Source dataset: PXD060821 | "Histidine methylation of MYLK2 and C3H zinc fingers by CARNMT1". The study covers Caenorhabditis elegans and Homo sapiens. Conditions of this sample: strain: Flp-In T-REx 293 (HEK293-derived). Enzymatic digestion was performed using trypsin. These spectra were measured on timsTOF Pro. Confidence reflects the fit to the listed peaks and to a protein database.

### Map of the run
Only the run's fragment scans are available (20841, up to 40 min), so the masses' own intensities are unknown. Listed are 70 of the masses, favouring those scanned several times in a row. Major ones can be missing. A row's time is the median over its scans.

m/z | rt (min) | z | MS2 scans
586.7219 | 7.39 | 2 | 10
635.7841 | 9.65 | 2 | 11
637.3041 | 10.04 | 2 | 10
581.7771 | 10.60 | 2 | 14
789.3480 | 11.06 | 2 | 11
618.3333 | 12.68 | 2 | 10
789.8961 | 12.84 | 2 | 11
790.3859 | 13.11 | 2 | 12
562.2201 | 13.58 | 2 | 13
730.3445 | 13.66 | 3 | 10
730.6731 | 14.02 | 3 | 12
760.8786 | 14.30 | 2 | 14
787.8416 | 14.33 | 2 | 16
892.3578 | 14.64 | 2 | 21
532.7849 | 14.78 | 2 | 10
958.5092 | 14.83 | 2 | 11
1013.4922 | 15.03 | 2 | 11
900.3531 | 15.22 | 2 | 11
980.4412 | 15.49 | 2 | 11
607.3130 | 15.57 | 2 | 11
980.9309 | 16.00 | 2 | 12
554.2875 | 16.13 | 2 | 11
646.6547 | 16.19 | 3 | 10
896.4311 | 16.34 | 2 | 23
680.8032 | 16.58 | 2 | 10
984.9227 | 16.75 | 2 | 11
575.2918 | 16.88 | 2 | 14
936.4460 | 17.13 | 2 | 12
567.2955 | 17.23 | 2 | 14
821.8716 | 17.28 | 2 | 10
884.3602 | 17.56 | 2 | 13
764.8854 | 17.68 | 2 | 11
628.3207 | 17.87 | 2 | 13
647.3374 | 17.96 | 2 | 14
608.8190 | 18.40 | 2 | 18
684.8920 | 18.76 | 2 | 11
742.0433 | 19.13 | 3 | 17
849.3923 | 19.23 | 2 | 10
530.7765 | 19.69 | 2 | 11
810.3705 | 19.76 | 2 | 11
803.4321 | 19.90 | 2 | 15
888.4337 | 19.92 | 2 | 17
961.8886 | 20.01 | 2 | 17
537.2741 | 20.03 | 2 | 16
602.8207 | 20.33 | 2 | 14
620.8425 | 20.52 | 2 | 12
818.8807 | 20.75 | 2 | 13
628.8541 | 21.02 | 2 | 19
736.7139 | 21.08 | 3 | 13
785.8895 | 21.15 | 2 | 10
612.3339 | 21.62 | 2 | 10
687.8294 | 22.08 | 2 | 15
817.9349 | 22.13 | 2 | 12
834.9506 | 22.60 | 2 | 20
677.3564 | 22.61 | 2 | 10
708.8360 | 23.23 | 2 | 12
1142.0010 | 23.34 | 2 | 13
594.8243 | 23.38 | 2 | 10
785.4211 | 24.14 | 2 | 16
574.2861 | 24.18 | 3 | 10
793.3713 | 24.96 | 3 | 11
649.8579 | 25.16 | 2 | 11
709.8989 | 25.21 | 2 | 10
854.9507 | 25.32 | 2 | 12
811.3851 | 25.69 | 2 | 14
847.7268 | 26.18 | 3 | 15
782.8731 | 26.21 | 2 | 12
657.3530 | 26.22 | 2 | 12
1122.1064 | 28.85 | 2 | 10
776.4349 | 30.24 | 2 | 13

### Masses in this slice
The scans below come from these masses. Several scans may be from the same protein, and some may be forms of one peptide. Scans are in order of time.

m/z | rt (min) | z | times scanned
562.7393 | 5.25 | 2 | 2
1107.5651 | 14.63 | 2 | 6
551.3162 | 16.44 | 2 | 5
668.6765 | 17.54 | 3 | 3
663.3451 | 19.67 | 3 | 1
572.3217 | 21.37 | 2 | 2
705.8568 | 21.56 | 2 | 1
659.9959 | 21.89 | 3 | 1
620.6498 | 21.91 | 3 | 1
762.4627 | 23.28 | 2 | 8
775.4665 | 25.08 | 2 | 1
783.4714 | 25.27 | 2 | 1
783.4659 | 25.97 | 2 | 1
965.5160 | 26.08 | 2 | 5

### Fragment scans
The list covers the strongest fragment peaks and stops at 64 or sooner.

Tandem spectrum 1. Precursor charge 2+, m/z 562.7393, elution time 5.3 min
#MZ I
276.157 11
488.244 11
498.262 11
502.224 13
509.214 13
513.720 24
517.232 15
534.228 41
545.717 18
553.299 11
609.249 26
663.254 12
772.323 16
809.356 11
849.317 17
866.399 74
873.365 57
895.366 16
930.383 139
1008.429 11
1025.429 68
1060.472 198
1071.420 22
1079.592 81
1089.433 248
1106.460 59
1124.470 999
Ion assignments: y2 (276.157); y5 (609.249); y6 (772.323); y7 (873.365); y8 (930.383); y9++ (534.228); b6 (663.254); b8 (849.317); y9-CH4SO++ (502.224); prec (1124.470)
Proposed sequence: GHGTYM(+15.99)GEEK - fairly confident, 90%

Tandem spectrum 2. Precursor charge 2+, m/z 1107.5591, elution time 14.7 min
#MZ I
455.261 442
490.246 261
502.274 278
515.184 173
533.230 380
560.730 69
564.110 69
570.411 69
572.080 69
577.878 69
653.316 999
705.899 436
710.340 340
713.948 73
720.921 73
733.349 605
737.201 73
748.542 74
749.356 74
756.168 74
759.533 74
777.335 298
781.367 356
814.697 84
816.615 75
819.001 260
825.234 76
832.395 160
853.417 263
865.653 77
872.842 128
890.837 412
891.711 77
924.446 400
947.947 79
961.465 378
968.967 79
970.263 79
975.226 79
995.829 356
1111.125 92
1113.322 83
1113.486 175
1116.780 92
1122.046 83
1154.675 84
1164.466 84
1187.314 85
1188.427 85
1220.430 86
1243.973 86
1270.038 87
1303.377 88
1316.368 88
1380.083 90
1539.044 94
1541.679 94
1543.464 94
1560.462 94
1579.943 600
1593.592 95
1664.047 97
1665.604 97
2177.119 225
Ion assignments: no ion series assigned
Proposed sequence: unassigned

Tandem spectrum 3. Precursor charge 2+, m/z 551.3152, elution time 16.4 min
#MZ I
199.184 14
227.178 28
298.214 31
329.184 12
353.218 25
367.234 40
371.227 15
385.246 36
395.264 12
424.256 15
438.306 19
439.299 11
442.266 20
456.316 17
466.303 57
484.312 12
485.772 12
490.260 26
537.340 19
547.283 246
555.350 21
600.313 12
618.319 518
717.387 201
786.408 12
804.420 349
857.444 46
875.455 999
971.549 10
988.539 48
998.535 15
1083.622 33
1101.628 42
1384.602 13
Ion assignments: y4 (490.260); y5 (547.283); y6 (618.319); y7 (717.387); y8 (804.420); y9 (875.455); y10 (988.539); b2 (227.178); b3 (298.214); b4 (385.246); b5 (484.312); b6 (555.350); y6-H2O (600.313); y8-H2O (786.408); y9-H2O (857.444); y10-H2O++ (485.772); b4-H2O (367.234); b5-H2O (466.303); b6-H2O (537.340); a5 (456.316); prec (1101.628); ASVA internal (329.184); IASV internal (371.227)
Proposed sequence: LIASVAGSVER - confident, 99%

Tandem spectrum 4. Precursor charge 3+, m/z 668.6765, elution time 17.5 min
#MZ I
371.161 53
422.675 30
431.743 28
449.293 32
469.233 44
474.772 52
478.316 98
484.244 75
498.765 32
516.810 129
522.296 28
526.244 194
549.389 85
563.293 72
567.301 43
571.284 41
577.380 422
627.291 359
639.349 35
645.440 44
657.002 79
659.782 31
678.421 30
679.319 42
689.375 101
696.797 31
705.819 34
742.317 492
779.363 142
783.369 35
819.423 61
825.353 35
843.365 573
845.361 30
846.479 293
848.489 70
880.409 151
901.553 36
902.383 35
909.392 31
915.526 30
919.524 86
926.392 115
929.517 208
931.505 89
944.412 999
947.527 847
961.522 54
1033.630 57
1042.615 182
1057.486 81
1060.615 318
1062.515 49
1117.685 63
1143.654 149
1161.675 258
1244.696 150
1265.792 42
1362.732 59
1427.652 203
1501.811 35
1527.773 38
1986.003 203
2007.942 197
Ion assignments: y4 (526.244); y5 (627.291); y6 (742.317); y7 (843.365); y8 (944.412); y9 (1057.486); y13 (1427.652); b4 (478.316); b5 (577.380); b8 (846.479); b9 (947.527); b10 (1060.615); b11 (1161.675); b13++ (689.375); y5-CH4SO (563.293); y7-CH4SO (779.363); y7-H2O (825.353); y8-CH4SO (880.409); y8-H2O (926.392); y13-NH3++ (705.819); b9-H2O (929.517); b10-H2O (1042.615); b10-NH3++ (522.296); b11-H2O (1143.654); b12-H2O (1244.696); a5 (549.389)
Proposed sequence: KHLVVPGDTITTDTGFM(+15.99)R - confident, 99%

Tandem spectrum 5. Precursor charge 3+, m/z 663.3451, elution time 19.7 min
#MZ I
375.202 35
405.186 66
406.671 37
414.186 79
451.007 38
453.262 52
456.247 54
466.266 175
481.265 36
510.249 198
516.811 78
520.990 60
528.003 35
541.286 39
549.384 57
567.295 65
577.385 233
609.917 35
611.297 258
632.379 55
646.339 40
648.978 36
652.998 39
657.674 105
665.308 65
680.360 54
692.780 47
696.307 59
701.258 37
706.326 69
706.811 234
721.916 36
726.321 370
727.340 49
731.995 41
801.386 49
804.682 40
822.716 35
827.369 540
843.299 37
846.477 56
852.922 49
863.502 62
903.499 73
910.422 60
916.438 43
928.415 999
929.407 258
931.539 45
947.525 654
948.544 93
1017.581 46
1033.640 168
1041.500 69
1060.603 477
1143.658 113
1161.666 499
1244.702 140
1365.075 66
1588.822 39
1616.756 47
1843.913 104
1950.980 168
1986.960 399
Relative to scan 4, the neutral mass is about 15.99 Da lighter. Recurring here: that scan's b5, b8, b9, b10 and b11. Shifted by that mass: scan 4's y4 to 510.249, y5 to 611.297, y6 to 726.321, y7 to 827.369, y8 to 928.415.
Ion assignments: y4 (510.249); y5 (611.297); y6 (726.321); y7 (827.369); y7++ (414.186); y8 (928.415); y9 (1041.500); y13++ (706.326); b5 (577.385); b8 (846.477); b9 (947.525); b10 (1060.603); b11 (1161.666); y7-H2O++ (405.186); y8-H2O (910.422); y16-H2O++ (852.922); b11-H2O (1143.658); b12-H2O (1244.702); b13-H2O++ (680.360); a5 (549.384); prec-NH3+++ (657.674)
Proposed sequence: KHLVVPGDTITTDTGFMR - fairly confident, 90%

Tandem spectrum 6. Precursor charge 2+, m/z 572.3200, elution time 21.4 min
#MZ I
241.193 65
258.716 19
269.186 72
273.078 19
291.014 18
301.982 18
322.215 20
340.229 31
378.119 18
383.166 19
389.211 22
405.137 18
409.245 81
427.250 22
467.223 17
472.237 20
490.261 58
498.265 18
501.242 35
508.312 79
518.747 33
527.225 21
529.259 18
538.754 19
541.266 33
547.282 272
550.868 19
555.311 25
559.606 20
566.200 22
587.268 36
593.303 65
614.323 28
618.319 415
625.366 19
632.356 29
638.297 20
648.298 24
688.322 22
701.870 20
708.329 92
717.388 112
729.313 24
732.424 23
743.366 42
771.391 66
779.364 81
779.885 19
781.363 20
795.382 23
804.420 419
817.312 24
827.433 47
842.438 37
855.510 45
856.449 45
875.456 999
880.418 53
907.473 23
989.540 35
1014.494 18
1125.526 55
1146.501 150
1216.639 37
Against scan 3, this peptide measures about 42.01 Da heavier. The peaks in common include scan 3's y4, y5, y6, y7, y8 and y9. Moved by the same mass: that scan's b2 to 269.186, b4 to 427.250.
Ion assignments: y4 (490.261); y5 (547.282); y6 (618.319); y7 (717.388); y8 (804.420); y9 (875.456); b2 (269.186); b4 (427.250); b3-H2O (322.215); b4-H2O (409.245); b5-H2O (508.312); a2 (241.193)
Proposed sequence: (+42.01)-LIASVAGSVER - leaning, 80%

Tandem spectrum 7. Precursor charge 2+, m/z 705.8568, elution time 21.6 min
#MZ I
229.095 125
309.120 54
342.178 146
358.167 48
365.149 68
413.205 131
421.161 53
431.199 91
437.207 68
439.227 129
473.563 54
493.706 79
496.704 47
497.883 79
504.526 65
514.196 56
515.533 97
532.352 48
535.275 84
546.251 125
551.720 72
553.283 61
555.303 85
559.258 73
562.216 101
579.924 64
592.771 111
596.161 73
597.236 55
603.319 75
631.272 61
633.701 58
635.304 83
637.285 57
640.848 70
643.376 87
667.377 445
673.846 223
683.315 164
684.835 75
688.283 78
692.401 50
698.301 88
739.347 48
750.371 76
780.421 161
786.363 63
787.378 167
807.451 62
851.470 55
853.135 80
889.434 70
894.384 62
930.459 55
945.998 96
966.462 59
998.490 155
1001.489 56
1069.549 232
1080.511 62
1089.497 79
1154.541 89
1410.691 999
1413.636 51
Ion assignments: y3 (439.227); y6 (780.421); y7 (851.470); y8 (998.490); y9 (1069.549); y9++ (535.275); b2 (229.095); b3 (342.178)
Proposed sequence: NNIAM(+15.99)ALEVTYR - confident, 99%

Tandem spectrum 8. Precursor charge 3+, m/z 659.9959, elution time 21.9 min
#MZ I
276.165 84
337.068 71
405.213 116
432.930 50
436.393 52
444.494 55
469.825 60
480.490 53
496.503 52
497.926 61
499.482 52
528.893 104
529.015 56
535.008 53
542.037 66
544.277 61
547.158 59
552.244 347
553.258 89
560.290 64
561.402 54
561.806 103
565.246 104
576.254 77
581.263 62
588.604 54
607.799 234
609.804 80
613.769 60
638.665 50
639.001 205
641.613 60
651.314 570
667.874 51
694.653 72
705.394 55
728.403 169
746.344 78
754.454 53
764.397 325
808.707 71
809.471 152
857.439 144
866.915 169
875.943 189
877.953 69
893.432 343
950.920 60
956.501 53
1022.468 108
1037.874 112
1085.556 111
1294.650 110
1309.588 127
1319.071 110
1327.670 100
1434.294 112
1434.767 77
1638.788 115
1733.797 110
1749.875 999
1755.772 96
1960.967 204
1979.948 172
Ion assignments: y2 (276.165); y3 (405.213); y4 (552.244); y5 (651.314); y6 (764.397); y7 (893.432); y8 (1022.468); y14 (1749.875); b7 (809.471); b8 (956.501); b9 (1085.556); b10++ (607.799); b11 (1327.670); y9-H2O++ (576.254); y12-NH3++ (746.344); y14-NH3++ (866.915); prec-CH4SO+++ (638.665)
Proposed sequence: DILKPEIM(+15.99)EEIVM(+15.99)ETR - confident, 99%

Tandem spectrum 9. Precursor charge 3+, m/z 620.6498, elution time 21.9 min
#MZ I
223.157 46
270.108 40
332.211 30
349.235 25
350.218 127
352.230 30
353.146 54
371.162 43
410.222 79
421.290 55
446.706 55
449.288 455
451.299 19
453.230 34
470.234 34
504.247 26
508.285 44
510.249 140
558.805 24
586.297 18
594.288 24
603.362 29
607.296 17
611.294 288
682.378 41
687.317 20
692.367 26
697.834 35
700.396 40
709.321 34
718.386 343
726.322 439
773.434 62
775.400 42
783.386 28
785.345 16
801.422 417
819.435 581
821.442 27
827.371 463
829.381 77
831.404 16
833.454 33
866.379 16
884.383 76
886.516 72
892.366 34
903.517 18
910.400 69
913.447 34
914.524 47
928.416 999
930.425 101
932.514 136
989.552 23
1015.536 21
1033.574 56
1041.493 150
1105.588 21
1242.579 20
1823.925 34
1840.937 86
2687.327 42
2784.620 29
Relative to scan 5, the neutral mass is about 128.09 Da lighter. Recurring here: that scan's y4, y5, y6, y7, y8 and y9. Moved by the same mass: scan 5's b5 to 449.288 (b4 here), b8 to 718.386 (b7 here), b9 to 819.435 (b8 here), b10 to 932.514 (b9 here), b11 to 1033.574 (b10 here).
Ion assignments: y3 (453.230); y4 (510.249); y5 (611.294); y6 (726.322); y7 (827.371); y8 (928.416); y9 (1041.493); y14+++ (504.247); b3 (350.218); b4 (449.288); b6 (603.362); b7 (718.386); b8 (819.435); b8++ (410.222); b9 (932.514); b10 (1033.574); y8-H2O (910.400); b3-H2O (332.211); b8-H2O (801.422); b10-H2O++ (508.285); b11-H2O++ (558.805); a2 (223.157); a4 (421.290); PGD internal (270.108)
Proposed sequence: HLVVPGDTITTDTGFMR - confident, 99%

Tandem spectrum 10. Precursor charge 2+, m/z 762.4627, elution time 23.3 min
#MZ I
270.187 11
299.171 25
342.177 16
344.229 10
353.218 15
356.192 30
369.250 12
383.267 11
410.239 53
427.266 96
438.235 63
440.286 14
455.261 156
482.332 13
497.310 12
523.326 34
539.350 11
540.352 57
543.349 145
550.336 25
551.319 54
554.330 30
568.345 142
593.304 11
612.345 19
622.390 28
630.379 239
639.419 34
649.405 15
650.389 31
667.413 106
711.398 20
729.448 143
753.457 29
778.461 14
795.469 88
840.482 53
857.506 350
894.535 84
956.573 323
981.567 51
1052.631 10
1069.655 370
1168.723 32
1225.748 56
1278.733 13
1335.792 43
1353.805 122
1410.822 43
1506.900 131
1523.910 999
Ion assignments: y5 (543.349); y6 (630.379); y7 (729.448); y8 (857.506); y9 (956.573); y10 (1069.655); y11 (1168.723); y12 (1225.748); y13 (1353.805); y14 (1410.822); b3 (299.171); b4 (356.192); b5 (455.261); b6 (568.345); b7 (667.413); b8 (795.469); b9 (894.535); b10 (981.567); b13 (1278.733); y8-NH3 (840.482); y10-NH3 (1052.631); y13-H2O (1335.792); b5-NH3 (438.235); b6-H2O (550.336); b6-NH3 (551.319); b7-H2O (649.405); b7-NH3 (650.389); a5 (427.266); a6 (540.352); a7 (639.419); prec-H2O++ (753.457); prec (1523.910); GQGV internal (342.177); GVLV internal (369.250); VLVQ internal (440.286)
Proposed sequence: LGQGVLVQVSPSLVK - confident, 99%

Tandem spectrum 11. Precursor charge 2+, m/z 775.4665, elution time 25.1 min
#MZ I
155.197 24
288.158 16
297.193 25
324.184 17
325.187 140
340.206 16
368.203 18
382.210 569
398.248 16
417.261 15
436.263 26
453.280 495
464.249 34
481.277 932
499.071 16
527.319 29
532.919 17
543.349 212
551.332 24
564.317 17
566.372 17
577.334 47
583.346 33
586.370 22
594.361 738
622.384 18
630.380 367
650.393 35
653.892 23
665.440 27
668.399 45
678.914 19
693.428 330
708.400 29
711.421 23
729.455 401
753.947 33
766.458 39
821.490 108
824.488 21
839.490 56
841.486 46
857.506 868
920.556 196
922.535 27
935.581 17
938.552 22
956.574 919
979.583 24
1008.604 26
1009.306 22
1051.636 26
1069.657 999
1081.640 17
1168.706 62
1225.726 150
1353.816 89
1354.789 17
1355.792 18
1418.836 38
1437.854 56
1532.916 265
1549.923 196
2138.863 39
Relative to scan 10, this peptide measures about 26.01 Da heavier. Shared peaks include scan 10's y5, y6, y7, y8, y9, y10 and y13. Shifted by that mass: that scan's b3 to 325.187, b4 to 382.210, b5 to 481.277, b6 to 594.361, b7 to 693.428.
Ion assignments: y5 (543.349); y6 (630.380); y7 (729.455); y8 (857.506); y9 (956.574); y10 (1069.657); y13 (1353.816); b3 (325.187); b4 (382.210); b5 (481.277); b6 (594.361); b7 (693.428); b8 (821.490); b9 (920.556); y8-H2O (839.490); y9-H2O (938.552); y10-H2O (1051.636); y13-H2O++ (668.399); b5-NH3 (464.249); b6-NH3 (577.334); a3 (297.193); a5 (453.280); prec-H2O++ (766.458); prec (1549.923)
Proposed sequence: (+26.02)-LGQGVLVQVSPSLVK - fairly confident, 85%

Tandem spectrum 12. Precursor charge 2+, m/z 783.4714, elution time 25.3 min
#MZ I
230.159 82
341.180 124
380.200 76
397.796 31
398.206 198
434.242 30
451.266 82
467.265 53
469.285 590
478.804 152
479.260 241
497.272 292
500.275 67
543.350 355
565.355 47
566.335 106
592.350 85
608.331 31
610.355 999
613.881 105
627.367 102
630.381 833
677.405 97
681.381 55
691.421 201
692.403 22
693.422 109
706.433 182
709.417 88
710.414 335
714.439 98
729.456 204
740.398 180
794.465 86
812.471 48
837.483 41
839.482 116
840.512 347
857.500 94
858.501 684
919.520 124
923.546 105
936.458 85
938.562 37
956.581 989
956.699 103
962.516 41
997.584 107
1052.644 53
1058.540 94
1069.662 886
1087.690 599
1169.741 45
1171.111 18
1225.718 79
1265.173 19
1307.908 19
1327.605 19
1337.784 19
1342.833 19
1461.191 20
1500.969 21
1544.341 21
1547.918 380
Ion assignments: y5 (543.350); y6 (630.381); y7 (729.456); y8 (857.500); y9 (956.581); y10 (1069.662); y13++ (677.405); b3 (341.180); b4 (398.206); b5 (497.272); b6 (610.355); b7 (709.417); b8 (837.483); y8-H2O (839.482); y9-H2O (938.562); y10-NH3 (1052.644); b4-H2O (380.200); b5-H2O (479.260); b6-H2O (592.350); b7-H2O (691.421); b7-NH3 (692.403); b9-NH3 (919.520)
Proposed sequence: (+42.01)-LGQGVLVQVSPSLVK - doubtful, 30%

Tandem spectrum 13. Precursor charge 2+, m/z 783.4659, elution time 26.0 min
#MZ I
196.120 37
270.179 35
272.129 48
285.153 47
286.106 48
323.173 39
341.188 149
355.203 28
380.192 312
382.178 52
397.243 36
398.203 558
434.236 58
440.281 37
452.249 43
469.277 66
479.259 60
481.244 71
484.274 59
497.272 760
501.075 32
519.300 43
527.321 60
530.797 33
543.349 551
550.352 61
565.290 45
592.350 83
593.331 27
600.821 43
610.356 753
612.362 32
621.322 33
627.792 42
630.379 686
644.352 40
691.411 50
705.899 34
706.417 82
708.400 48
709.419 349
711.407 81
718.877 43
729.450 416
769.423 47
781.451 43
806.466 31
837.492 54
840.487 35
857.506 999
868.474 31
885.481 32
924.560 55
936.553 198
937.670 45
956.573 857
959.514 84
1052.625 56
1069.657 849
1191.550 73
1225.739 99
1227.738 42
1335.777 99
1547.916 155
Against scan 10, the neutral mass is about 42.01 Da heavier. The peaks in common include scan 10's y5, y6, y7, y8, y9, y10 and y12. Shifted by that mass: scan 10's b4 to 398.203, b5 to 497.272, b6 to 610.356, b7 to 709.419, b8 to 837.492.
Ion assignments: y5 (543.349); y6 (630.379); y7 (729.450); y8 (857.506); y9 (956.573); y10 (1069.657); y12 (1225.739); b3 (341.188); b4 (398.203); b5 (497.272); b6 (610.356); b7 (709.419); b8 (837.492); b9 (936.553); y6-H2O (612.362); y8-NH3 (840.487); y10-NH3 (1052.625); y13-H2O (1335.777); b3-H2O (323.173); b4-H2O (380.192); b5-H2O (479.259); b6-H2O (592.350); b6-NH3 (593.331); b7-H2O (691.411); a5 (469.277); GVL internal (270.179); QGV internal (285.153); PSLV internal (397.243)
Proposed sequence: (+42.01)-LGQGVLVQVSPSLVK - tentative, 60%

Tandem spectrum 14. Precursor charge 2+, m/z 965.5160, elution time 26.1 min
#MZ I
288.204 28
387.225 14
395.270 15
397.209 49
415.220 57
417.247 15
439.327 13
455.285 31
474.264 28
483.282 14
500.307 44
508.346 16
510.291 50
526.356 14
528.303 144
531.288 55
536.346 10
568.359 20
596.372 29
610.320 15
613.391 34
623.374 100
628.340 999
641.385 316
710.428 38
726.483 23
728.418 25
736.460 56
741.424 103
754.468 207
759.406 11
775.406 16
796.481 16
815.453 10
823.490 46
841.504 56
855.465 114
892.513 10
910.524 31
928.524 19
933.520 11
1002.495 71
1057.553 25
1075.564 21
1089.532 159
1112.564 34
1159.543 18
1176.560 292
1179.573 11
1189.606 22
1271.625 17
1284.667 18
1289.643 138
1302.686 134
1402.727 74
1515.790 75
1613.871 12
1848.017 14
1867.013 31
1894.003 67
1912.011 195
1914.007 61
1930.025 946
Ion assignments: y2 (288.204); y3 (417.247); y4 (474.264); y5 (531.288); y6 (628.340); y7 (741.424); y8 (855.465); y9 (1002.495); y10 (1089.532); y11 (1176.560); y12 (1289.643); y13 (1402.727); y14 (1515.790); b4 (415.220); b5 (528.303); b6 (641.385); b7 (754.468); b8 (841.504); b9 (928.524); b10 (1075.564); b11 (1189.606); b12 (1302.686); y6-H2O (610.320); y11-CH4SO (1112.564); y11-NH3 (1159.543); y12-H2O (1271.625); b4-H2O (397.209); b5-H2O (510.291); b6-H2O (623.374); b7-H2O (736.460); b8-H2O (823.490); b9-H2O (910.524); b10-H2O (1057.553); b12-H2O (1284.667); a4 (387.225); a5 (500.307); a6 (613.391); prec-CH4SO++ (933.520); prec (1930.025); VLLL internal (439.327)
Proposed sequence: LDSVLLLSSM(+15.99)NLPGGELR - confident, 99%

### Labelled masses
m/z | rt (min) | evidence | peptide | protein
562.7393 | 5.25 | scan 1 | GHGTYM(+15.99)GEEK | EXOSC2
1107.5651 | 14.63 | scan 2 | unknown | -
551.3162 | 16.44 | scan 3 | LIASVAGSVER | EXOSC2
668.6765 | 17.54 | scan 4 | KHLVVPGDTITTDTGFM(+15.99)R | EXOSC2
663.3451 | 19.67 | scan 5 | KHLVVPGDTITTDTGFMR | EXOSC2
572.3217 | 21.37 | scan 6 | (+42.01)-LIASVAGSVER (uncertain) | EXOSC2, if the peptide is right
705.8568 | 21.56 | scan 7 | NNIAM(+15.99)ALEVTYR | ATP5PB
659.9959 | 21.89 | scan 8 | DILKPEIM(+15.99)EEIVM(+15.99)ETR | EXOSC2
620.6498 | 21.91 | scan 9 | HLVVPGDTITTDTGFMR | EXOSC2
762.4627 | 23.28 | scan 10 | LGQGVLVQVSPSLVK | EXOSC2
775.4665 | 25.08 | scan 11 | (+26.02)-LGQGVLVQVSPSLVK | EXOSC2
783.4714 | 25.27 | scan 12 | (+42.01)-LGQGVLVQVSPSLVK (only a guess) | EXOSC2, if the peptide is right
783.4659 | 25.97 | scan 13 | (+42.01)-LGQGVLVQVSPSLVK (uncertain) | EXOSC2, if the peptide is right
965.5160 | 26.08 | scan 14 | LDSVLLLSSM(+15.99)NLPGGELR | EXOSC2

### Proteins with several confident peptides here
- Scans 1, 3, 4, 5, 8, 9, 10, 11 and 14: 7 peptides of Exosome complex component RRP4 (EXOSC2, Q13868, Homo sapiens). These scans cover residues 24-62, 104-121, 166-180 and 270-285 of its 293 residues. Scans 6, 12 and 13 may belong here too.